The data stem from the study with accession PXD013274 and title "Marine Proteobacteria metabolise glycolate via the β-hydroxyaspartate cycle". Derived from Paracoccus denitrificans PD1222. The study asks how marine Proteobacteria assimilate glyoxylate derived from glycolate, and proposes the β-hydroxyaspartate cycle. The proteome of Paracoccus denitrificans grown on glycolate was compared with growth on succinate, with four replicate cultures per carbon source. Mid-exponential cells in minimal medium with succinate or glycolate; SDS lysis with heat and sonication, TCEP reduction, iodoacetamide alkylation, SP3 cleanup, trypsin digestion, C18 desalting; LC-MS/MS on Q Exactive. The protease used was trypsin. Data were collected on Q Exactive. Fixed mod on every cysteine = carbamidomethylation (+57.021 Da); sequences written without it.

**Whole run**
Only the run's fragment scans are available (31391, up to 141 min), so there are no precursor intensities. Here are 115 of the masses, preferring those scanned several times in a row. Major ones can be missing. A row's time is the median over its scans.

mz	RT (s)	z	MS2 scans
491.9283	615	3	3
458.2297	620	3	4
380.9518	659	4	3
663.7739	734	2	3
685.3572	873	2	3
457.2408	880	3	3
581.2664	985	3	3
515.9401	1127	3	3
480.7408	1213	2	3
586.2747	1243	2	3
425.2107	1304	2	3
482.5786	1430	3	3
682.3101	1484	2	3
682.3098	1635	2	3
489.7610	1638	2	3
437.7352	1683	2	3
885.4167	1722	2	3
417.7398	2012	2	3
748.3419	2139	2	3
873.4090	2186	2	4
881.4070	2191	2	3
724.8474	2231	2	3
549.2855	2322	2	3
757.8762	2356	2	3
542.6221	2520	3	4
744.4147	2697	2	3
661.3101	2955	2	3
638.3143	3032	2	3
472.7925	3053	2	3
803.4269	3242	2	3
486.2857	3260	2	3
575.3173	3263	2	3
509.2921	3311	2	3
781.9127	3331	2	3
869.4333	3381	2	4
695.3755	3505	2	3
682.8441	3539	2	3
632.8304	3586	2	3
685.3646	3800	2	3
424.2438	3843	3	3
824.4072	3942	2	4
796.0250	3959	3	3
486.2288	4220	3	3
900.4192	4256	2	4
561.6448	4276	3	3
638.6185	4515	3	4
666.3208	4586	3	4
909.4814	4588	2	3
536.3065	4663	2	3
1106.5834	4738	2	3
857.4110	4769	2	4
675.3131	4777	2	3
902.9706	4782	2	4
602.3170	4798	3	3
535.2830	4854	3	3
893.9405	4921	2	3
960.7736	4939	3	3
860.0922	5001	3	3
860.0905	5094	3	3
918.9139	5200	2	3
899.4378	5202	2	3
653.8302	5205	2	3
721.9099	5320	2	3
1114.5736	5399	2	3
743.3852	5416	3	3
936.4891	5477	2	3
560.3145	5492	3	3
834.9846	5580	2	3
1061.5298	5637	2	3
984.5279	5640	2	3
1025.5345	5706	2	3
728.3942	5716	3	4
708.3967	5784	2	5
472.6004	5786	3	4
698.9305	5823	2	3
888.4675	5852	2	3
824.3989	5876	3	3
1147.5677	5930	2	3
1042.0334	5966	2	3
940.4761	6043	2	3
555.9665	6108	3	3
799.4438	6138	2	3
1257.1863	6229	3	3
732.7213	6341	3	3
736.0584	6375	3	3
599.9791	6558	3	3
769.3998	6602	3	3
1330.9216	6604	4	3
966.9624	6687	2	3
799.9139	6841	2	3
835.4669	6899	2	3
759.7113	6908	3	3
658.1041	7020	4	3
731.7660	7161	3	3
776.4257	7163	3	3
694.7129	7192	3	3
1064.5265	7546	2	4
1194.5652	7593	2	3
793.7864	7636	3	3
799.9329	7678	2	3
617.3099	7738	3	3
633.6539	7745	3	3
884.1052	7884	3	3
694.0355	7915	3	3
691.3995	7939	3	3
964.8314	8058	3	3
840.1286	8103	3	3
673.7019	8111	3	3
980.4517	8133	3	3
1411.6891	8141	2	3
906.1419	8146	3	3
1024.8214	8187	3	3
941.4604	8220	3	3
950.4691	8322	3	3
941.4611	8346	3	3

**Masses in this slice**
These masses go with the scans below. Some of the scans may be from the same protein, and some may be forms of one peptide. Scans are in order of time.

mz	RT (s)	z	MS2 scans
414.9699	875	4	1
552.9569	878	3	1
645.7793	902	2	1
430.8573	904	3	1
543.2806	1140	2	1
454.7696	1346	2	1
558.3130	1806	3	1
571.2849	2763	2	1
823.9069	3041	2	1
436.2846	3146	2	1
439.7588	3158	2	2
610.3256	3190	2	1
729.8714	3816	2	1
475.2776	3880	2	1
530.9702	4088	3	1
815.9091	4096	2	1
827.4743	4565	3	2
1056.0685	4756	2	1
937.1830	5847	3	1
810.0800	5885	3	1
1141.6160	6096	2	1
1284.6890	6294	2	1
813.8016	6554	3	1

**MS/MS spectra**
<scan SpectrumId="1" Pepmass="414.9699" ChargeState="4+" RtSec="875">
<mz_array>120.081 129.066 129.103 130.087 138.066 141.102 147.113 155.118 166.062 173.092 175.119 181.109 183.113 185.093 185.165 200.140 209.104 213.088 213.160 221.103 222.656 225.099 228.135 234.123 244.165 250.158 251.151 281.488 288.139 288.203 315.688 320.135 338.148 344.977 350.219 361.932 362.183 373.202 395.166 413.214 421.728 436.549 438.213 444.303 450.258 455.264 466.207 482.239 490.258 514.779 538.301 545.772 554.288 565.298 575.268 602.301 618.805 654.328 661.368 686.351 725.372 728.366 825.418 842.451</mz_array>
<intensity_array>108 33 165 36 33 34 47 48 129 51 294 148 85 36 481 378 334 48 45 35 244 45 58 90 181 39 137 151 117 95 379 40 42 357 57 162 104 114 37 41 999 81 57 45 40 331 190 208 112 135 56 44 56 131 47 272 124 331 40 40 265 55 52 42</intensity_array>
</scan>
Interpreted peaks:
* 175.12 = y(1)+
* 288.20 = y(2)+
* 444.30 = y(3)+
* 222.66 = y(3)++
* 315.69 = y(5)++
* 373.20 = y(6)++
* 842.45 = y(7)+
* 421.73 = y(7)++
* 281.49 = y(7)+++
* 490.26 = y(8)++
* 554.29 = y(9)++
* 618.81 = y(10)++
* 654.33 = y(11)++
* 436.55 = y(11)+++
* 482.24 = y(12)+++
* 361.93 = y(12)++++
* 213.16 = b(2)+
* 350.22 = b(3)+
* 728.37 = y(6)-NH3+
* 825.42 = y(7)-NH3+
* 413.21 = y(7)-NH3++
* 545.77 = y(9)-NH3++
* 185.17 = a(2)+
* 181.11 = internal HA-CO
* 185.09 = internal PD-CO
* 209.10 = internal HA
* 213.09 = internal PD
* 251.15 = internal LH
* 320.14 = internal HAE-H2O
* 338.15 = internal HAE
* 395.17 = internal EQH
* 466.21 = internal HAEQ
* 362.18 = y(12)++++ 13C
Best hit: VLHAEQHPDADRLR
Assignment confidence: very high
From: Phenylalanine--tRNA ligase beta subunit (pheT, A1B4B0)

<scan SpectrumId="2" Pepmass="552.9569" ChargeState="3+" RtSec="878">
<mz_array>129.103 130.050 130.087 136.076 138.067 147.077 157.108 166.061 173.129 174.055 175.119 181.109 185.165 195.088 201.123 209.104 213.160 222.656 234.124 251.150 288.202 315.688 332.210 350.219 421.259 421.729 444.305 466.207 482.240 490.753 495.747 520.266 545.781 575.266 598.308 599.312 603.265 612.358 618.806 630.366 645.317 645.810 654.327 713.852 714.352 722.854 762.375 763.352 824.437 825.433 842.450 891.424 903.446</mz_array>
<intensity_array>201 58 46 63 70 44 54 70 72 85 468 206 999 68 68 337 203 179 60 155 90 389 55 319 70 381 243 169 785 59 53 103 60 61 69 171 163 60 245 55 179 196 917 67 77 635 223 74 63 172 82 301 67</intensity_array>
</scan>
The same neutral mass as scan 1, at another charge and at about the same time. The peaks in common include scan 1's y(3)+, y(3)++, y(5)++, y(7)+, y(7)++, y(10)++, y(11)++ and y(12)+++.
Interpreted peaks:
* 175.12 = y(1)+
* 288.20 = y(2)+
* 444.31 = y(3)+
* 222.66 = y(3)++
* 630.37 = y(5)+
* 315.69 = y(5)++
* 842.45 = y(7)+
* 421.73 = y(7)++
* 618.81 = y(10)++
* 654.33 = y(11)++
* 722.85 = y(12)++
* 482.24 = y(12)+++
* 213.16 = b(2)+
* 350.22 = b(3)+
* 421.26 = b(4)+
* 157.11 = y(1)-H2O+
* 612.36 = y(5)-H2O+
* 824.44 = y(7)-H2O+
* 645.32 = y(11)-H2O++
* 645.81 = y(11)-NH3++
* 713.85 = y(12)-H2O++
* 332.21 = b(3)-H2O+
* 185.17 = a(2)+
* 181.11 = internal HA-CO
* 209.10 = internal HA
* 251.15 = internal LH
* 466.21 = internal HAEQ
* 714.35 = y(12)-H2O++ 13C
Best hit: VLHAEQHPDADRLR
Assignment confidence: very high
From: Phenylalanine--tRNA ligase beta subunit (pheT, A1B4B0)

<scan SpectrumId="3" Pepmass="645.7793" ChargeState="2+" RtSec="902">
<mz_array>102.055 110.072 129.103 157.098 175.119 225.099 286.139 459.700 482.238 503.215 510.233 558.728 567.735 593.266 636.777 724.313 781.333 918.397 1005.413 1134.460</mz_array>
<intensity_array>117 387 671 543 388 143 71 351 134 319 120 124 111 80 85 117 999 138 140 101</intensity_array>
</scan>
Interpreted peaks:
* 175.12 = y(1)+
* 593.27 = y(5)+
* 724.31 = y(6)+
* 781.33 = y(7)+
* 918.40 = y(8)+
* 459.70 = y(8)++
* 1005.41 = y(9)+
* 503.22 = y(9)++
* 1134.46 = y(10)+
* 567.74 = y(10)++
* 157.10 = b(2)+
* 286.14 = b(3)+
* 510.23 = b(5)+
* 558.73 = b(11)++
* 129.10 = a(2)+
* 482.24 = a(5)+
* 636.78 = precursor-H2O++
* 225.10 = internal SH
* 102.06 = E immonium
* 110.07 = H immonium
Best hit: GVESHGMMASER
Assignment confidence: very high
From: Phenylalanine--tRNA ligase beta subunit (pheT, A1B4B0)

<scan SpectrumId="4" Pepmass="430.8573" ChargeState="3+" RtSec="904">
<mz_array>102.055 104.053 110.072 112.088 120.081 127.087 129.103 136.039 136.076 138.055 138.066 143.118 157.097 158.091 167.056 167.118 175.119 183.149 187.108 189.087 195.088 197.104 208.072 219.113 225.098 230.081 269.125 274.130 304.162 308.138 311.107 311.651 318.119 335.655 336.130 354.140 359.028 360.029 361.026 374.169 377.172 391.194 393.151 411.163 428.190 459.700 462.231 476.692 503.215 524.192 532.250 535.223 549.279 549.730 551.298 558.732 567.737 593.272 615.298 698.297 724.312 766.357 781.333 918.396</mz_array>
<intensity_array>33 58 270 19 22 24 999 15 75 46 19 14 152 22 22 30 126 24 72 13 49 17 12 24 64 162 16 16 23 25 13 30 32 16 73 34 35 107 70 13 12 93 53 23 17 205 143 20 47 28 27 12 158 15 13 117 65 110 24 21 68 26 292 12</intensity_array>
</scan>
Same neutral mass as scan 3, at another charge and at about the same time. Shared peaks include scan 3's y(1)+, y(5)+, y(6)+, y(7)+, y(8)+, y(8)++, y(9)++ and y(10)++.
Interpreted peaks:
* 175.12 = y(1)+
* 304.16 = y(2)+
* 391.19 = y(3)+
* 462.23 = y(4)+
* 593.27 = y(5)+
* 724.31 = y(6)+
* 781.33 = y(7)+
* 918.40 = y(8)+
* 459.70 = y(8)++
* 503.22 = y(9)++
* 567.74 = y(10)++
* 157.10 = b(2)+
* 698.30 = b(7)+
* 558.73 = b(11)++
* 158.09 = y(1)-NH3+
* 374.17 = y(3)-NH3+
* 129.10 = a(2)+
* 195.09 = internal HG
* 197.10 = internal SH-CO
* 225.10 = internal SH
* 336.13 = internal ESH-H2O
* 354.14 = internal ESH
* 411.16 = internal ESHG
* 102.06 = E immonium
* 104.05 = M immonium
* 110.07 = H immonium
* 112.09 = R-NH3 immonium
Best hit: GVESHGMMASER
Assignment confidence: very high
From: Phenylalanine--tRNA ligase beta subunit (pheT, A1B4B0)

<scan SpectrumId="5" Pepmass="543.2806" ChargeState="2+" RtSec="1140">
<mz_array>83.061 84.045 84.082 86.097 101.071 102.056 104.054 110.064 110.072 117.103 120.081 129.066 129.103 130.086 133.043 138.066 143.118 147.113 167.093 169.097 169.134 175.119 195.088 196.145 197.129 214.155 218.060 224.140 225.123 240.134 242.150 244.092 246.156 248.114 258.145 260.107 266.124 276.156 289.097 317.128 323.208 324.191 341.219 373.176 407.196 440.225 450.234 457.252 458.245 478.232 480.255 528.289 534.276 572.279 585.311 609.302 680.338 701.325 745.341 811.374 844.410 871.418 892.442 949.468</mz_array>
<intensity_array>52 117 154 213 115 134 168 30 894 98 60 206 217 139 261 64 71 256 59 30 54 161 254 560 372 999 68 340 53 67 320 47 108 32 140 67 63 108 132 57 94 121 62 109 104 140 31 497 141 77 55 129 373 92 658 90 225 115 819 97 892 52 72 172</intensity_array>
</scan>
Interpreted peaks:
* 175.12 = y(1)+
* 246.16 = y(2)+
* 457.25 = y(4)+
* 528.29 = y(5)+
* 585.31 = y(6)+
* 745.34 = y(7)+
* 373.18 = y(7)++
* 844.41 = y(8)+
* 242.15 = b(2)+
* 341.22 = b(3)+
* 440.23 = y(4)-NH3+
* 224.14 = b(2)-H2O+
* 225.12 = b(2)-NH3+
* 323.21 = b(3)-H2O+
* 324.19 = b(3)-NH3+
* 101.07 = a(1)+
* 214.16 = a(2)+
* 534.28 = precursor-H2O++
* 129.07 = internal GA
* 169.10 = internal AP
* 218.06 = internal CG
* 260.11 = internal VC
* 289.10 = internal CGA
* 317.13 = internal VCG
* 84.05 = Q-NH3 immonium
* 86.10 = L/I immonium
* 133.04 = C(cam) immonium
Best hit: QIVCGAPNAR
Assignment confidence: very high
From: Phenylalanine--tRNA ligase beta subunit (pheT, A1B4B0)
Probably co-isolated: HGATLEAMEK [z=2] - y(1)+ 147.11, b(2)+ 195.09, b(3)+ 266.12, y(2)+ 276.16, y(3)+ 407.20, y(4)+ 478.23, b(5)+ 480.26, b(6)+ 609.30, b(7)+ 680.34, b(8)+ 811.37, y(8)+ 892.44, y(9)+ 949.47

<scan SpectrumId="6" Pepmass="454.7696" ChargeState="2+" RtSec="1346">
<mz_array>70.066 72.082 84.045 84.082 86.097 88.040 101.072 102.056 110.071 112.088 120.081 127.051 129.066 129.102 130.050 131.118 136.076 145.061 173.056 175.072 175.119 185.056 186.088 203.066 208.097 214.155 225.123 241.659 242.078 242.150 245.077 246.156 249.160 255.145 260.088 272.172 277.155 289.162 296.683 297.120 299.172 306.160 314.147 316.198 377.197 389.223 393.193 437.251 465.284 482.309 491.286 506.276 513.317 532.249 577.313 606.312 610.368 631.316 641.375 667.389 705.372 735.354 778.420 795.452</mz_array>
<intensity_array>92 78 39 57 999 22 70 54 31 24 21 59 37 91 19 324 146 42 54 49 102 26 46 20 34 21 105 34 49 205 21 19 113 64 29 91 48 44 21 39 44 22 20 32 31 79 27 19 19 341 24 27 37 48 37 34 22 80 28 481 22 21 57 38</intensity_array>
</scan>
Interpreted peaks:
* 175.12 = y(1)+
* 272.17 = y(2)+
* 482.31 = y(4)+
* 241.66 = y(4)++
* 610.37 = y(5)+
* 667.39 = y(6)+
* 795.45 = y(7)+
* 242.15 = b(2)+
* 299.17 = b(3)+
* 255.15 = y(2)-NH3+
* 465.28 = y(4)-NH3+
* 778.42 = y(7)-NH3+
* 225.12 = b(2)-NH3+
* 506.28 = b(5)-H2O+
* 214.16 = a(2)+
* 186.09 = internal QG
* 314.15 = internal QGQ
* 70.07 = P immonium
* 84.05 = Q-NH3 immonium
* 86.10 = L/I immonium
* 101.07 = Q immonium
* 112.09 = R-NH3 immonium
Best hit: LQGQPLPR
Assignment confidence: very high
From: Phenylalanine--tRNA ligase beta subunit (pheT, A1B4B0)

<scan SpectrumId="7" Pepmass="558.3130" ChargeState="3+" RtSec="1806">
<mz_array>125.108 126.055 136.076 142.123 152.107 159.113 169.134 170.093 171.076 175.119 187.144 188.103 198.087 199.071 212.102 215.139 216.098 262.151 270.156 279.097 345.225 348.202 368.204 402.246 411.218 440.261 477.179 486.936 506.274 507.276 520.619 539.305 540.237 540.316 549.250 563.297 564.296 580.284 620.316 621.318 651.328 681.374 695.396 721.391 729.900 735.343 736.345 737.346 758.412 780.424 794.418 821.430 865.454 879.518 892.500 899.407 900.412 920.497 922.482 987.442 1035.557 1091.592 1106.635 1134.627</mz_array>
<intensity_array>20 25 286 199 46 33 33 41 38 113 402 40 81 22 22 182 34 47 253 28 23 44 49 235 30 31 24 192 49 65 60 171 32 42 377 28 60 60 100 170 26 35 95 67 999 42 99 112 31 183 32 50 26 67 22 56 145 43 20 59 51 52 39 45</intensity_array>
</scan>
Interpreted peaks:
* 175.12 = y(1)+
* 345.23 = y(3)+
* 402.25 = y(4)+
* 539.31 = y(5)+
* 270.16 = y(5)++
* 695.40 = y(7)+
* 348.20 = y(7)++
* 879.52 = y(9)+
* 440.26 = y(9)++
* 1091.59 = y(11)+
* 681.37 = y(13)++
* 729.90 = y(14)++
* 486.94 = y(14)+++
* 780.42 = y(15)++
* 520.62 = y(15)+++
* 215.14 = b(2)+
* 794.42 = b(7)+
* 865.45 = b(8)+
* 1035.56 = b(10)+
* 1134.63 = b(11)+
* 721.39 = y(14)-NH3++
* 187.14 = a(2)+
* 1106.64 = a(11)+
* 212.10 = internal PN
* 368.20 = internal PNR
* 580.28 = internal PNRPD
Best hit: ITPNRPDALGVHGVAR
Assignment confidence: very high
From: Phenylalanine--tRNA ligase beta subunit (pheT, A1B4B0)
Probably co-isolated: QSYDGGPFSR [z=2] - b(2)+ 216.10, y(2)+ 262.15, y(4)+ 506.27, y(5)+ 563.30, y(6)+ 620.32, y(7)+ 735.34

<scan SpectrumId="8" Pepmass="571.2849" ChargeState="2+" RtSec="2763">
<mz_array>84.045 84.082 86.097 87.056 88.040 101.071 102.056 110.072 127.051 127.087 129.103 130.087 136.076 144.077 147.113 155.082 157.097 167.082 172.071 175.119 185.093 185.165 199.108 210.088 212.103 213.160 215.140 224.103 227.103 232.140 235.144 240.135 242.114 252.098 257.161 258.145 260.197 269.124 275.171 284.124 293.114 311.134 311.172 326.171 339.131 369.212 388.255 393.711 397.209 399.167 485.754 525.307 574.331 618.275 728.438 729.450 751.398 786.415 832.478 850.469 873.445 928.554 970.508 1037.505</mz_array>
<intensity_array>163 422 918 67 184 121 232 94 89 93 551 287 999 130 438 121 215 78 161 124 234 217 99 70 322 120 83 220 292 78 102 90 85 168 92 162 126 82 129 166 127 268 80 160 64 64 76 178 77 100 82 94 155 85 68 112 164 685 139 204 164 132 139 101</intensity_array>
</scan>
Interpreted peaks:
* 147.11 = y(1)+
* 275.17 = y(2)+
* 388.26 = y(3)+
* 574.33 = y(4)+
* 786.42 = y(6)+
* 393.71 = y(6)++
* 873.45 = y(7)+
* 970.51 = y(8)+
* 485.75 = y(8)++
* 172.07 = b(2)+
* 269.12 = b(3)+
* 129.10 = y(1)-H2O+
* 130.09 = y(1)-NH3+
* 257.16 = y(2)-H2O+
* 258.15 = y(2)-NH3+
* 252.10 = b(3)-NH3+
* 339.13 = b(4)-NH3+
* 87.06 = a(1)+
* 144.08 = a(2)+
* 224.10 = internal GPS-H2O
* 242.11 = internal GPS
* 399.17 = internal PDW
* 84.05 = Q-NH3 immonium
* 84.08 = K-NH3 immonium
* 86.10 = L/I immonium
* 88.04 = D immonium
* 101.07 = Q immonium
Best hit: NGPSPDWLQK
Assignment confidence: very high
From: Phenylalanine--tRNA ligase beta subunit (pheT, A1B4B0)

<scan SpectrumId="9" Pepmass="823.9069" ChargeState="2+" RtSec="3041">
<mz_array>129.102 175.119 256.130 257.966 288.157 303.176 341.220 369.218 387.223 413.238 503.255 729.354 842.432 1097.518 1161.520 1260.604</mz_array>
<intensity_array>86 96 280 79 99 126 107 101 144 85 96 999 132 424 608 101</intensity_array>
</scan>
Interpreted peaks:
* 175.12 = y(1)+
* 303.18 = y(2)+
* 503.26 = y(4)+
* 729.35 = y(6)+
* 842.43 = y(7)+
* 1161.52 = y(10)+
* 1260.60 = y(11)+
* 387.22 = b(4)+
* 1097.52 = y(10)-CH4SO+
* 256.13 = b(3)-H2O+
* 369.22 = b(4)-H2O+
* 288.16 = internal SSL
Best hit: VSSLVGM(+15.99)DIPEAEQR
Assignment confidence: very high
From: Phenylalanine--tRNA ligase beta subunit (pheT, A1B4B0)

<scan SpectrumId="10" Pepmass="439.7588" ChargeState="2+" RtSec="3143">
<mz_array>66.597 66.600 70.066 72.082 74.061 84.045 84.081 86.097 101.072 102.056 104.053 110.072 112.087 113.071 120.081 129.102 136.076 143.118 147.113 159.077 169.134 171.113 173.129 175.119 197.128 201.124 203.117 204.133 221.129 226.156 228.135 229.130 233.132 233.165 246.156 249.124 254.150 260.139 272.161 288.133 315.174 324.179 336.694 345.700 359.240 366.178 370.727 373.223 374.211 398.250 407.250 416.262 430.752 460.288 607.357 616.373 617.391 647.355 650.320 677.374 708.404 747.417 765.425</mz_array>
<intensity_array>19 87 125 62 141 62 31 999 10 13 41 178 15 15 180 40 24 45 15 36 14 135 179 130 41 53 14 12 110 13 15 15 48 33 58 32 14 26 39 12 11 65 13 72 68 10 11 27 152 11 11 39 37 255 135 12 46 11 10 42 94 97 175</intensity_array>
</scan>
Interpreted peaks:
* 175.12 = y(1)+
* 246.16 = y(2)+
* 359.24 = y(3)+
* 460.29 = y(4)+
* 607.36 = y(5)+
* 708.40 = y(6)+
* 765.43 = y(7)+
* 171.11 = b(2)+
* 272.16 = b(3)+
* 229.13 = y(2)-NH3+
* 345.70 = y(6)-H2O++
* 747.42 = y(7)-H2O+
* 374.21 = y(7)-H2O++
* 254.15 = b(3)-H2O+
* 143.12 = a(2)+
* 430.75 = precursor-H2O++
* 159.08 = internal GT
* 221.13 = internal TF-CO
* 249.12 = internal TF
* 74.06 = T immonium
* 86.10 = L/I immonium
* 112.09 = R-NH3 immonium
* 120.08 = F immonium
Best hit: LGTFTLAR
Assignment confidence: very high
From: Phenylalanine--tRNA ligase beta subunit (pheT, A1B4B0)

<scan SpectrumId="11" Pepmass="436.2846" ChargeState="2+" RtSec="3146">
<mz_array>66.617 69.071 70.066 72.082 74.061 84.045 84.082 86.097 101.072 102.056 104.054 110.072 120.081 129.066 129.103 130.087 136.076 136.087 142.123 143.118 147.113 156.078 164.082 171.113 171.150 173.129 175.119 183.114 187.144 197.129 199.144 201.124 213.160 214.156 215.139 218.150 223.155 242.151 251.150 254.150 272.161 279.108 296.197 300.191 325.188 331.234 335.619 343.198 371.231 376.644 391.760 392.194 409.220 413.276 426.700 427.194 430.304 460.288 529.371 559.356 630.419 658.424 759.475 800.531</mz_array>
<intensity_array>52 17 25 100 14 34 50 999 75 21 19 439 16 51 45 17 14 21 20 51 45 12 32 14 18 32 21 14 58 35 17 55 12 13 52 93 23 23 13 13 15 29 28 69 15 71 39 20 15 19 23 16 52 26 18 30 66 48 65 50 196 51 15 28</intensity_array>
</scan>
Interpreted peaks:
* 147.11 = y(1)+
* 218.15 = y(2)+
* 331.23 = y(3)+
* 430.30 = y(4)+
* 529.37 = y(5)+
* 630.42 = y(6)+
* 800.53 = y(8)+
* 129.07 = b(2)+
* 242.15 = b(3)+
* 343.20 = b(4)+
* 129.10 = y(1)-H2O+
* 130.09 = y(1)-NH3+
* 201.12 = y(2)-NH3+
* 413.28 = y(4)-NH3+
* 391.76 = y(8)-H2O++
* 325.19 = b(4)-H2O+
* 101.07 = a(2)+
* 214.16 = a(3)+
* 143.12 = internal GI-CO
* 171.11 = internal GI
* 171.15 = internal VV-CO
* 187.14 = internal IT-CO
* 197.13 = internal IT-H2O
* 199.14 = internal VV
* 213.16 = internal VL
* 215.14 = internal IT
* 254.15 = internal GIT-H2O
* 272.16 = internal GIT
* 300.19 = internal TVV
* 371.23 = internal GITV
* 72.08 = V immonium
* 74.06 = T immonium
* 84.08 = K-NH3 immonium
* 86.10 = L/I immonium
Best hit: AGITVVLAK
Assignment confidence: very high
From: Phenylalanine--tRNA ligase beta subunit (pheT, A1B4B0)

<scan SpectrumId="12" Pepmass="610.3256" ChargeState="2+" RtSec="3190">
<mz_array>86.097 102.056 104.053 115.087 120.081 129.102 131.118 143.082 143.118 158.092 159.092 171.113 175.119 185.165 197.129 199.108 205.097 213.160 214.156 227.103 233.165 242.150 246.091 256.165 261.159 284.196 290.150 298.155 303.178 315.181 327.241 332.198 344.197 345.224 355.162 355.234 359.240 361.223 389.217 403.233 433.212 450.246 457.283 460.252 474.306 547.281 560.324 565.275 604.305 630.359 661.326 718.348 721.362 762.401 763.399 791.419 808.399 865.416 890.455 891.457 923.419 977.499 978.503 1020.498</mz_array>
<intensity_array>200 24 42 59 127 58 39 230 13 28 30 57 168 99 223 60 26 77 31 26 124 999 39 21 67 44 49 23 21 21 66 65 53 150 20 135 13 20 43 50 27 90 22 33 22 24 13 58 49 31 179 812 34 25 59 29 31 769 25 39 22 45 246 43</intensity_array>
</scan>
Interpreted peaks:
* 175.12 = y(1)+
* 345.22 = y(3)+
* 460.25 = y(4)+
* 547.28 = y(5)+
* 604.31 = y(6)+
* 661.33 = y(7)+
* 718.35 = y(8)+
* 865.42 = y(9)+
* 433.21 = y(9)++
* 978.50 = y(10)+
* 143.08 = b(2)+
* 242.15 = b(3)+
* 355.23 = b(4)+
* 158.09 = y(1)-NH3+
* 115.09 = a(2)+
* 214.16 = a(3)+
* 327.24 = a(4)+
* 143.12 = internal AV-CO
* 171.11 = internal AV
* 185.17 = internal VL-CO
* 205.10 = internal FG
* 213.16 = internal VL
* 233.17 = internal LF-CO
* 261.16 = internal LF
* 284.20 = internal AVL
* 86.10 = L/I immonium
* 120.08 = F immonium
Best hit: AAVLFGGGSDAVR
Assignment confidence: very high
From: Phenylalanine--tRNA ligase beta subunit (pheT, A1B4B0)
Probably co-isolated: MNIDASSSTDSGVDFGAR [z=3] - b(2)+ 246.09, y(3)+ 303.18, y(4)+ 450.25, y(5)+ 565.28, y(7)+ 721.36, y(8)+ 808.40, y(9)+ 923.42

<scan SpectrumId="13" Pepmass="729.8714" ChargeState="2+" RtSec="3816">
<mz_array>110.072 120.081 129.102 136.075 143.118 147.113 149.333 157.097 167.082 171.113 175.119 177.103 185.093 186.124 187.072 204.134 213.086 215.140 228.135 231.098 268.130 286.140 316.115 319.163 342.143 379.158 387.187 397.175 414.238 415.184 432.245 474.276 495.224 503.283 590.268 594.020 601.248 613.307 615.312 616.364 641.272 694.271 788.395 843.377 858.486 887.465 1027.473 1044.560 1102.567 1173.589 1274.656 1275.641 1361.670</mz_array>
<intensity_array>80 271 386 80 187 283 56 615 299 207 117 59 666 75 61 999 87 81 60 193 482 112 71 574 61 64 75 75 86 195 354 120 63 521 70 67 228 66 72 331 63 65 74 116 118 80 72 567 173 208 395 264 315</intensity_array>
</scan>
Interpreted peaks:
* 147.11 = y(1)+
* 204.13 = y(2)+
* 319.16 = y(3)+
* 432.25 = y(4)+
* 503.28 = y(5)+
* 616.36 = y(6)+
* 858.49 = y(8)+
* 1044.56 = y(10)+
* 1173.59 = y(11)+
* 1274.66 = y(12)+
* 1361.67 = y(13)+
* 185.09 = b(2)+
* 286.14 = b(3)+
* 415.18 = b(4)+
* 601.25 = b(6)+
* 843.38 = b(8)+
* 129.10 = y(1)-H2O+
* 186.12 = y(2)-H2O+
* 414.24 = y(4)-H2O+
* 167.08 = b(2)-H2O+
* 268.13 = b(3)-H2O+
* 397.18 = b(4)-H2O+
* 157.10 = a(2)+
* 387.19 = a(4)+
* 187.07 = internal EG
* 213.09 = internal TE-H2O
* 231.10 = internal TE
* 316.12 = internal EGE
Best hit: PSTEGEELLALDGK
Assignment confidence: very high
From: Phenylalanine--tRNA ligase beta subunit (pheT, A1B4B0)

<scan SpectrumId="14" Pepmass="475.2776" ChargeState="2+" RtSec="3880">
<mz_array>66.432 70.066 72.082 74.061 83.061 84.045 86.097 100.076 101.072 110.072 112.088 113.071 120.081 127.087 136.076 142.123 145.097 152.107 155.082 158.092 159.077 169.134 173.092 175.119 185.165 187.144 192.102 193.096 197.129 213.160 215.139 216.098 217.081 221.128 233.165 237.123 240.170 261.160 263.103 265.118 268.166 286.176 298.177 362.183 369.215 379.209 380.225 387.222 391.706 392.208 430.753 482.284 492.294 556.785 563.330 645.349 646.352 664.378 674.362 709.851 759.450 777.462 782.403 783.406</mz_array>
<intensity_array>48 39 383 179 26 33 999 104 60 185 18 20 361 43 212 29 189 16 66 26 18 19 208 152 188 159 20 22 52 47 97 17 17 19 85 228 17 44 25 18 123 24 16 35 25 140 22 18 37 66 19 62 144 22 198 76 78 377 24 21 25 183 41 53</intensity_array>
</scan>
Interpreted peaks:
* 175.12 = y(1)+
* 379.21 = y(3)+
* 492.29 = y(4)+
* 563.33 = y(5)+
* 664.38 = y(6)+
* 777.46 = y(7)+
* 173.09 = b(2)+
* 286.18 = b(3)+
* 387.22 = b(4)+
* 158.09 = y(1)-NH3+
* 362.18 = y(3)-NH3+
* 759.45 = y(7)-H2O+
* 380.23 = y(7)-H2O++
* 430.75 = y(8)-H2O++
* 155.08 = b(2)-H2O+
* 268.17 = b(3)-H2O+
* 369.22 = b(4)-H2O+
* 145.10 = a(2)+
* 187.14 = internal TL-CO
* 197.13 = internal TL-H2O
* 215.14 = internal TL
* 74.06 = T immonium
* 86.10 = L/I immonium
* 112.09 = R-NH3 immonium
* 120.08 = F immonium
Best hit: ATLTALGFR
Assignment confidence: very high
From: Phenylalanine--tRNA ligase beta subunit (pheT, A1B4B0)

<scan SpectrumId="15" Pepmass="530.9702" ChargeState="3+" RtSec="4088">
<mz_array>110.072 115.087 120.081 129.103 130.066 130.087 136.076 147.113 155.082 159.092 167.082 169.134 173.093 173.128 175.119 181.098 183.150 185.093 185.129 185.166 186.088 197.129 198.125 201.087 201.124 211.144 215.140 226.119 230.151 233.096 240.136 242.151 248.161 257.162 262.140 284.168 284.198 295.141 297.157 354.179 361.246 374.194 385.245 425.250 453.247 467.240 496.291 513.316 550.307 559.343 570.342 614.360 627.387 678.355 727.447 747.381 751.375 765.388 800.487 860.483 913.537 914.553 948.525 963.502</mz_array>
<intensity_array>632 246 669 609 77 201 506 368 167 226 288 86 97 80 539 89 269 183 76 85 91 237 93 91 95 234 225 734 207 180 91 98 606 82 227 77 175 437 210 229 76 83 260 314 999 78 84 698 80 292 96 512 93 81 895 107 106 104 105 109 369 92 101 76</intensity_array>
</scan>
Interpreted peaks:
* 175.12 = y(1)+
* 513.32 = y(4)+
* 257.16 = y(4)++
* 614.36 = y(5)+
* 727.45 = y(6)+
* 913.54 = y(8)+
* 226.12 = b(2)+
* 297.16 = b(3)+
* 354.18 = b(4)+
* 453.25 = b(5)+
* 550.31 = b(6)+
* 678.36 = b(7)+
* 765.39 = b(8)+
* 496.29 = y(4)-NH3+
* 747.38 = b(8)-H2O+
* 198.13 = a(2)+
* 425.25 = a(5)+
Best hit: PQAGVPQSVLTPLQR
Assignment confidence: very high
From: Phenylalanine--tRNA ligase beta subunit (pheT, A1B4B0)

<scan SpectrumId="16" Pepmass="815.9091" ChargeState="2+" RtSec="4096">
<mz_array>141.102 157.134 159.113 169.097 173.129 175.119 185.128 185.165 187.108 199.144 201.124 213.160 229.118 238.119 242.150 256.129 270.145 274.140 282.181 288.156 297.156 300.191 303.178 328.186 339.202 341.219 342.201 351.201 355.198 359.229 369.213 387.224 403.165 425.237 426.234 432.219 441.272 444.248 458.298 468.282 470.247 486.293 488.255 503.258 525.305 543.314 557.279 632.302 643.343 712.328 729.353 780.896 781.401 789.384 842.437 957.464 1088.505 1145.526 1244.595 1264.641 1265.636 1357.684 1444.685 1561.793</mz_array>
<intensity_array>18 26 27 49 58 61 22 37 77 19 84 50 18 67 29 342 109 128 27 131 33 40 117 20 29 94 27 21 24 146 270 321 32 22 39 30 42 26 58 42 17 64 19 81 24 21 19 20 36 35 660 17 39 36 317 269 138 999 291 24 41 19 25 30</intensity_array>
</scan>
Compared with scan 9, the neutral mass is about 16.00 Da lighter. The peaks in common include that scan's b(4)+, y(1)+, y(2)+, y(4)+, y(6)+ and y(7)+. Moved by the same mass: that scan's y(10)+ to 1145.53, y(11)+ to 1244.60.
Interpreted peaks:
* 175.12 = y(1)+
* 303.18 = y(2)+
* 432.22 = y(3)+
* 503.26 = y(4)+
* 632.30 = y(5)+
* 729.35 = y(6)+
* 842.44 = y(7)+
* 957.46 = y(8)+
* 1088.51 = y(9)+
* 1145.53 = y(10)+
* 1244.60 = y(11)+
* 1357.68 = y(12)+
* 187.11 = b(2)+
* 274.14 = b(3)+
* 387.22 = b(4)+
* 486.29 = b(5)+
* 543.31 = b(6)+
* 789.38 = b(8)+
* 712.33 = y(6)-NH3+
* 169.10 = b(2)-H2O+
* 256.13 = b(3)-H2O+
* 369.21 = b(4)-H2O+
* 468.28 = b(5)-H2O+
* 525.31 = b(6)-H2O+
* 159.11 = a(2)+
* 359.23 = a(4)+
* 458.30 = a(5)+
* 173.13 = internal SL-CO
* 185.17 = internal LV-CO
* 201.12 = internal SL
* 213.16 = internal LV
* 229.12 = internal DI
* 270.15 = internal SSL-H2O
* 282.18 = internal SLV-H2O
* 288.16 = internal SSL
* 300.19 = internal SLV
* 403.17 = internal VGMD
Best hit: VSSLVGMDIPEAEQR
Assignment confidence: very high
From: Phenylalanine--tRNA ligase beta subunit (pheT, A1B4B0)

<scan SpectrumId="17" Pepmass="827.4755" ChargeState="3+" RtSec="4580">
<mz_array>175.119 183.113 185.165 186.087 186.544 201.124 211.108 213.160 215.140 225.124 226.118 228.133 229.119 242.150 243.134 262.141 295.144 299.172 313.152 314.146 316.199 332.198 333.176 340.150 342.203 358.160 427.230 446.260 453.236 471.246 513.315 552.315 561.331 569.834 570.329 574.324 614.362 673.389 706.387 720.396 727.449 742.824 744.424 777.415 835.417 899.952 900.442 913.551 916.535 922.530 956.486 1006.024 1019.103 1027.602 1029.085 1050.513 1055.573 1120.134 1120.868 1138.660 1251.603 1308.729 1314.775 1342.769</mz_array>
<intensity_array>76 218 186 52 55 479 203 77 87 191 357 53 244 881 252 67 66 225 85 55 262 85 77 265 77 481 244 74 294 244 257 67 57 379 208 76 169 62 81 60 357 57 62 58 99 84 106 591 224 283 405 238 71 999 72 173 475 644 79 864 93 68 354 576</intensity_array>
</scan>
Against scan 15, this peptide measures about 889.52 Da heavier. The peaks in common include scan 15's y(1)+, y(4)+, y(5)+, y(6)+ and y(8)+. Shifted by that mass: that scan's b(5)+ to 1342.77 (b(13)+ here).
Interpreted peaks:
* 175.12 = y(1)+
* 513.32 = y(4)+
* 614.36 = y(5)+
* 727.45 = y(6)+
* 913.55 = y(8)+
* 1138.66 = y(10)+
* 569.83 = y(10)++
* 922.53 = y(17)++
* 1027.60 = y(19)++
* 1120.13 = y(21)++
* 242.15 = b(2)+
* 299.17 = b(3)+
* 427.23 = b(4)+
* 1342.77 = b(13)+
* 225.12 = b(2)-NH3+
* 1314.78 = a(13)+
* 185.17 = internal VL-CO
* 186.09 = internal QG
* 213.16 = internal VL
* 215.14 = internal LT
* 226.12 = internal QP
* 228.13 = internal AGV
* 313.15 = internal PQS
* 314.15 = internal QGQ
Best hit: LQGQPLPRPQAGVPQSVLTPLQR
Assignment confidence: very high
From: Phenylalanine--tRNA ligase beta subunit (pheT, A1B4B0)
Probably co-isolated: EVELVIEDDQQKPDVAVQIADK [z=3] - b(2)+ 229.12, y(2)+ 262.14, y(3)+ 333.18, b(3)+ 358.16, y(4)+ 446.26, b(4)+ 471.25, y(5)+ 574.32, y(6)+ 673.39, y(7)+ 744.42, y(10)+ 1055.57

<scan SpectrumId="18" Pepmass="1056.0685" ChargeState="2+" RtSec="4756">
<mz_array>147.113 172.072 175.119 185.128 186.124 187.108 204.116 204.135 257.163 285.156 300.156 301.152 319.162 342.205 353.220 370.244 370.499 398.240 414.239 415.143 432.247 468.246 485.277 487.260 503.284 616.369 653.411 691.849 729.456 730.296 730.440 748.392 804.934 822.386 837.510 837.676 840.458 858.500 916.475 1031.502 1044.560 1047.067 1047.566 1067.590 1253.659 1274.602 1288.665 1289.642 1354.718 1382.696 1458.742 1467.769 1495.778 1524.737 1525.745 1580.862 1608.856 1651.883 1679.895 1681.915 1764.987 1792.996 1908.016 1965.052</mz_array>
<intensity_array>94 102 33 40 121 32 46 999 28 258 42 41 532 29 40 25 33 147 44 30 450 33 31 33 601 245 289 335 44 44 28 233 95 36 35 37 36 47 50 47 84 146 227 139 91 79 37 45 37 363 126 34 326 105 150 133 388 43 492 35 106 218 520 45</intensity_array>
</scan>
Against scan 13, this peptide measures about 652.39 Da heavier. Shared peaks include that scan's y(1)+, y(2)+, y(3)+, y(4)+, y(5)+, y(6)+, y(8)+ and y(10)+. Moved by the same mass: that scan's b(4)+ to 1067.59 (b(10)+ here), b(6)+ to 1253.66 (b(12)+ here), b(8)+ to 1495.78 (b(14)+ here).
Interpreted peaks:
* 147.11 = y(1)+
* 204.14 = y(2)+
* 319.16 = y(3)+
* 432.25 = y(4)+
* 503.28 = y(5)+
* 616.37 = y(6)+
* 729.46 = y(7)+
* 858.50 = y(8)+
* 1044.56 = y(10)+
* 1458.74 = y(14)+
* 172.07 = b(2)+
* 285.16 = b(3)+
* 398.24 = b(4)+
* 653.41 = b(6)+
* 1067.59 = b(10)+
* 1253.66 = b(12)+
* 1382.70 = b(13)+
* 691.85 = b(13)++
* 1495.78 = b(14)+
* 748.39 = b(14)++
* 1608.86 = b(15)+
* 804.93 = b(15)++
* 1679.90 = b(16)+
* 840.46 = b(16)++
* 1793.00 = b(17)+
* 1908.02 = b(18)+
* 1965.05 = b(19)+
* 186.12 = y(2)-H2O+
* 187.11 = y(2)-NH3+
* 301.15 = y(3)-H2O+
* 414.24 = y(4)-H2O+
* 485.28 = y(5)-H2O+
* 257.16 = a(3)+
* 370.24 = a(4)+
* 1580.86 = a(15)+
* 1764.99 = a(17)+
* 1047.07 = precursor-H2O++
* 1047.57 = precursor-NH3++
* 185.13 = internal LA
* 300.16 = internal ALD
Best hit: GNLIVRPSTEGEELLALDGK
Assignment confidence: very high
From: Phenylalanine--tRNA ligase beta subunit (pheT, A1B4B0)

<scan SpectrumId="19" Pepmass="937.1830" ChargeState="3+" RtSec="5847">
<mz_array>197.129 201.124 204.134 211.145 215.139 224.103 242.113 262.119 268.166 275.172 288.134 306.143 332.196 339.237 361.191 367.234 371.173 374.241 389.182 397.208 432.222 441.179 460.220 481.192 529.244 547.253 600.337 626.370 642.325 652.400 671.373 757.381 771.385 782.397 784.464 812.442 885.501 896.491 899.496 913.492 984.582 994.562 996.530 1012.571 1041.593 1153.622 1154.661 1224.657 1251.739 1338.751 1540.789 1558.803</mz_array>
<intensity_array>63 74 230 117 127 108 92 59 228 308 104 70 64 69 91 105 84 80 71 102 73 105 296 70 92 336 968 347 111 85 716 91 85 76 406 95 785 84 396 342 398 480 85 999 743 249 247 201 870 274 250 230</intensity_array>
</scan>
Interpreted peaks:
* 204.13 = y(2)+
* 275.17 = y(3)+
* 374.24 = y(4)+
* 600.34 = y(6)+
* 671.37 = y(7)+
* 784.46 = y(8)+
* 885.50 = y(9)+
* 984.58 = y(10)+
* 1041.59 = y(11)+
* 1154.66 = y(12)+
* 1251.74 = y(13)+
* 626.37 = y(13)++
* 1338.75 = y(14)+
* 899.50 = y(19)++
* 812.44 = b(7)+
* 913.49 = b(8)+
* 1012.57 = b(9)+
* 1558.80 = b(15)+
* 994.56 = b(9)-H2O+
* 1540.79 = b(15)-H2O+
* 771.39 = b(15)-NH3++
* 197.13 = internal VP
* 201.12 = internal VT
* 211.15 = internal PI
* 215.14 = internal TI
* 224.10 = internal PGS-H2O
* 242.11 = internal PGS
* 268.17 = internal PIG
* 288.13 = internal SFA-H2O
* 306.14 = internal SFA
* 367.23 = internal PIGV
* 389.18 = internal PGSF
* 397.21 = internal APEV
* 460.22 = internal PGSFA
* 547.25 = internal PGSFAS
Best hit: LKQVEDVTVPGSFASPIGVTIAPEVAGK
Assignment confidence: very high
From: Phenylalanine--tRNA ligase beta subunit (pheT, A1B4B0)

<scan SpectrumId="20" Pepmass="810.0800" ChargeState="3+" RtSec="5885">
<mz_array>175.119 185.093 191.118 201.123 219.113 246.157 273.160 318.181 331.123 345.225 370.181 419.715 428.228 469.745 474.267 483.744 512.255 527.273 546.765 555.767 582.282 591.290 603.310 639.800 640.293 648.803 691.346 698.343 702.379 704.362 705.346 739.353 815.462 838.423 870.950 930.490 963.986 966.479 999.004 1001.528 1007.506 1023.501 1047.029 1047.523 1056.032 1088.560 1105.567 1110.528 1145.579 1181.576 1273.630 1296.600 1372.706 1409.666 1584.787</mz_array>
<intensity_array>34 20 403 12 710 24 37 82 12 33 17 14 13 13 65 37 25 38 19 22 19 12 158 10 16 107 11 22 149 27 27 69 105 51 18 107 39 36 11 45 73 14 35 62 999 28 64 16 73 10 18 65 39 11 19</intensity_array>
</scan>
Interpreted peaks:
* 175.12 = y(1)+
* 246.16 = y(2)+
* 345.23 = y(3)+
* 474.27 = y(4)+
* 603.31 = y(5)+
* 702.38 = y(6)+
* 815.46 = y(7)+
* 930.49 = y(8)+
* 1001.53 = y(9)+
* 1088.56 = y(10)+
* 1145.58 = y(11)+
* 1273.63 = y(12)+
* 1372.71 = y(13)+
* 1584.79 = y(15)+
* 870.95 = y(16)++
* 963.99 = y(17)++
* 1007.51 = y(18)++
* 1056.03 = y(19)++
* 1105.57 = y(20)++
* 219.11 = b(2)+
* 318.18 = b(3)+
* 1047.03 = y(19)-H2O++
* 1047.52 = y(19)-NH3++
* 705.35 = b(13)-H2O++
* 191.12 = a(2)+
* 185.09 = internal PS
* 331.12 = internal GSAD
* 527.27 = internal PSWR
* 739.35 = internal PSWRPD
Best hit: AFVPSWRPDVQGSADLVEEVAR
Assignment confidence: very high
From: Phenylalanine--tRNA ligase beta subunit (pheT, A1B4B0)

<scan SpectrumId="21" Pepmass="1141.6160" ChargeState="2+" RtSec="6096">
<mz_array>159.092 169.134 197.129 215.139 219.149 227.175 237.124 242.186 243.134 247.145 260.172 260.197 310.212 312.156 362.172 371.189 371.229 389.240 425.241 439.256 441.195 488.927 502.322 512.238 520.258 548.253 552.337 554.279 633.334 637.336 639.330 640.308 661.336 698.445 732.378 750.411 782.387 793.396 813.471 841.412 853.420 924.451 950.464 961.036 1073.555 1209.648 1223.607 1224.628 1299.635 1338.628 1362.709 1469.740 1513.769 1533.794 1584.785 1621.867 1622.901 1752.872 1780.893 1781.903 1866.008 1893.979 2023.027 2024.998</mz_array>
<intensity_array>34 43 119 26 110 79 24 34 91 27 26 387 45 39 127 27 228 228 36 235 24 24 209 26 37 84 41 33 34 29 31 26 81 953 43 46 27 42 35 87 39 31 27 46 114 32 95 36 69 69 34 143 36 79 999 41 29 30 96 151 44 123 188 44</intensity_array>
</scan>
Interpreted peaks:
* 260.20 = y(2)+
* 389.24 = y(3)+
* 502.32 = y(4)+
* 698.45 = y(6)+
* 813.47 = y(7)+
* 1621.87 = y(15)+
* 961.04 = y(17)++
* 247.15 = b(2)+
* 362.17 = b(3)+
* 548.25 = b(4)+
* 661.34 = b(5)+
* 732.38 = b(6)+
* 1073.56 = b(9)+
* 1299.64 = b(11)+
* 1469.74 = b(13)+
* 1584.79 = b(14)+
* 841.41 = b(15)++
* 1780.89 = b(16)+
* 1893.98 = b(17)+
* 2023.03 = b(18)+
* 242.19 = y(2)-H2O+
* 371.23 = y(3)-H2O+
* 219.15 = a(2)+
* 520.26 = a(4)+
* 169.13 = internal PV-CO
* 197.13 = internal PV
* 215.14 = internal IE-CO
* 243.13 = internal IE
* 310.21 = internal PVI
* 312.16 = internal VDP
* 425.24 = internal DPVI
* 439.26 = internal PVIE
* 512.24 = internal PEAVD
* 552.34 = internal PVIEI
* 159.09 = W immonium
* 1781.90 = b(16)+ 13C
Best hit: FVDWLAANRPEAVDPVIEIK
Assignment confidence: very high
From: Phenylalanine--tRNA ligase beta subunit (pheT, A1B4B0)

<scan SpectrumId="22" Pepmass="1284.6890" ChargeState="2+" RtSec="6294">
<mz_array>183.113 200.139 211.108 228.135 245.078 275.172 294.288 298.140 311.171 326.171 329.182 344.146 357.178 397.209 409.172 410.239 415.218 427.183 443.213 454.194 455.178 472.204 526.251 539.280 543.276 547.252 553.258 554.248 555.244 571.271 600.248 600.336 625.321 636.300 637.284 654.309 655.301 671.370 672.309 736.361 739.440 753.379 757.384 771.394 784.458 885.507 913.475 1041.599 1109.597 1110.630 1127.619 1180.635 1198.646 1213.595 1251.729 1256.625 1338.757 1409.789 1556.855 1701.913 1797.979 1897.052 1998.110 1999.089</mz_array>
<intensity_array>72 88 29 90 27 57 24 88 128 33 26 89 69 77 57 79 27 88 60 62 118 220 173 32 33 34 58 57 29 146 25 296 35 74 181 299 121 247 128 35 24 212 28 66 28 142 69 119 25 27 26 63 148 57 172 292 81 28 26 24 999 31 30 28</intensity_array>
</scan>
Compared with scan 19, the neutral mass is about 241.16 Da lighter. The peaks in common include that scan's y(3)+, y(6)+, y(7)+, y(8)+, y(9)+, y(11)+, y(13)+ and y(14)+. Shifted by that mass: scan 19's b(7)+ to 571.27 (b(5)+ here), b(9)+ to 771.39 (b(7)+ here).
Interpreted peaks:
* 275.17 = y(3)+
* 600.34 = y(6)+
* 671.37 = y(7)+
* 784.46 = y(8)+
* 885.51 = y(9)+
* 1041.60 = y(11)+
* 1251.73 = y(13)+
* 1338.76 = y(14)+
* 1409.79 = y(15)+
* 1556.86 = y(16)+
* 1797.98 = y(19)+
* 1897.05 = y(20)+
* 1998.11 = y(21)+
* 228.14 = b(2)+
* 357.18 = b(3)+
* 472.20 = b(4)+
* 571.27 = b(5)+
* 672.31 = b(6)+
* 771.39 = b(7)+
* 211.11 = b(2)-NH3+
* 454.19 = b(4)-H2O+
* 455.18 = b(4)-NH3+
* 553.26 = b(5)-H2O+
* 554.25 = b(5)-NH3+
* 654.31 = b(6)-H2O+
* 655.30 = b(6)-NH3+
* 753.38 = b(7)-H2O+
* 1213.60 = b(12)-NH3+
* 200.14 = a(2)+
* 329.18 = a(3)+
* 543.28 = a(5)+
* 245.08 = internal ED
* 298.14 = internal APE
* 326.17 = internal PEV
* 344.15 = internal VED
* 397.21 = internal APEV
* 415.22 = internal DVTV
* 443.21 = internal VEDV
* 547.25 = internal PGSFAS
Best hit: QVEDVTVPGSFASPIGVTIAPEVAGK
Assignment confidence: high
From: Phenylalanine--tRNA ligase beta subunit (pheT, A1B4B0)

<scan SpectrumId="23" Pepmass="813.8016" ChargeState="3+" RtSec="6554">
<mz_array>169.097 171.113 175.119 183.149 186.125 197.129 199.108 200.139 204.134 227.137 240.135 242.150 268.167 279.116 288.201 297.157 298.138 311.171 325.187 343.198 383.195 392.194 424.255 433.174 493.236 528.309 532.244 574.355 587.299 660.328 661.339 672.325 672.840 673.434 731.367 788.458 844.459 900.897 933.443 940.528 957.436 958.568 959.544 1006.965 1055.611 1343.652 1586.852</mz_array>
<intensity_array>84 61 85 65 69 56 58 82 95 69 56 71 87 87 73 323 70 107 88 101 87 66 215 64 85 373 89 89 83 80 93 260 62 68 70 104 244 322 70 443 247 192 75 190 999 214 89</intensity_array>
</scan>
Interpreted peaks:
* 204.13 = y(2)+
* 574.36 = y(6)+
* 673.43 = y(7)+
* 788.46 = y(8)+
* 958.57 = y(10)+
* 1055.61 = y(11)+
* 528.31 = y(11)++
* 1586.85 = y(16)+
* 242.15 = b(3)+
* 343.20 = b(4)+
* 186.13 = y(2)-H2O+
* 325.19 = b(4)-H2O+
* 424.26 = b(5)-H2O+
* 171.11 = internal GI
* 197.13 = internal VP
* 200.14 = internal AK
* 268.17 = internal PGI
* 383.20 = internal PGID
* 433.17 = internal PGDY
* 532.24 = internal PGDYV
Best hit: AGITVVLAKPGDYVPGIDVTLGVGK
Assignment confidence: high
From: Phenylalanine--tRNA ligase beta subunit (pheT, A1B4B0)

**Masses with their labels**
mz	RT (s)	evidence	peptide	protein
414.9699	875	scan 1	VLHAEQHPDADRLR	pheT
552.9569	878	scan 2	VLHAEQHPDADRLR	pheT
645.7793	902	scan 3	GVESHGMMASER	pheT
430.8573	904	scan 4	GVESHGMMASER	pheT
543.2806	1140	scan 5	QIVCGAPNAR	pheT
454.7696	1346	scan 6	LQGQPLPR	pheT
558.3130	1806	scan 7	ITPNRPDALGVHGVAR	pheT
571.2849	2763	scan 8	NGPSPDWLQK	pheT
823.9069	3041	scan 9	VSSLVGM(+15.99)DIPEAEQR	pheT
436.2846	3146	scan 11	AGITVVLAK	pheT
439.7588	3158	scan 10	LGTFTLAR	pheT
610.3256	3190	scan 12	AAVLFGGGSDAVR	pheT
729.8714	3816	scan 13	PSTEGEELLALDGK	pheT
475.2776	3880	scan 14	ATLTALGFR	pheT
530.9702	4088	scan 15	PQAGVPQSVLTPLQR	pheT
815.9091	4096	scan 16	VSSLVGMDIPEAEQR	pheT
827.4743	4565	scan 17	LQGQPLPRPQAGVPQSVLTPLQR	pheT
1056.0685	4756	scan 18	GNLIVRPSTEGEELLALDGK	pheT
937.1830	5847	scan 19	LKQVEDVTVPGSFASPIGVTIAPEVAGK	pheT
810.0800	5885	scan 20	AFVPSWRPDVQGSADLVEEVAR	pheT
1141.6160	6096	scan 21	FVDWLAANRPEAVDPVIEIK	pheT
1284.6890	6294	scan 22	QVEDVTVPGSFASPIGVTIAPEVAGK	pheT
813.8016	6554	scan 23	AGITVVLAKPGDYVPGIDVTLGVGK	pheT

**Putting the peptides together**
- Scans 1, 2, 3, 4, 5, 6, 7, 8, 9, 10, 11, 12, 13, 14, 15, 16, 17, 18, 19, 20, 21, 22 and 23: 20 peptides of Phenylalanine--tRNA ligase beta subunit (pheT, A1B4B0). These scans cover residues 42-63, 75-109, 112-123, 146-181, 191-218, 232-241, 279-298, 416-439, 445-466, 473-495 and 522-534 of its 795 residues.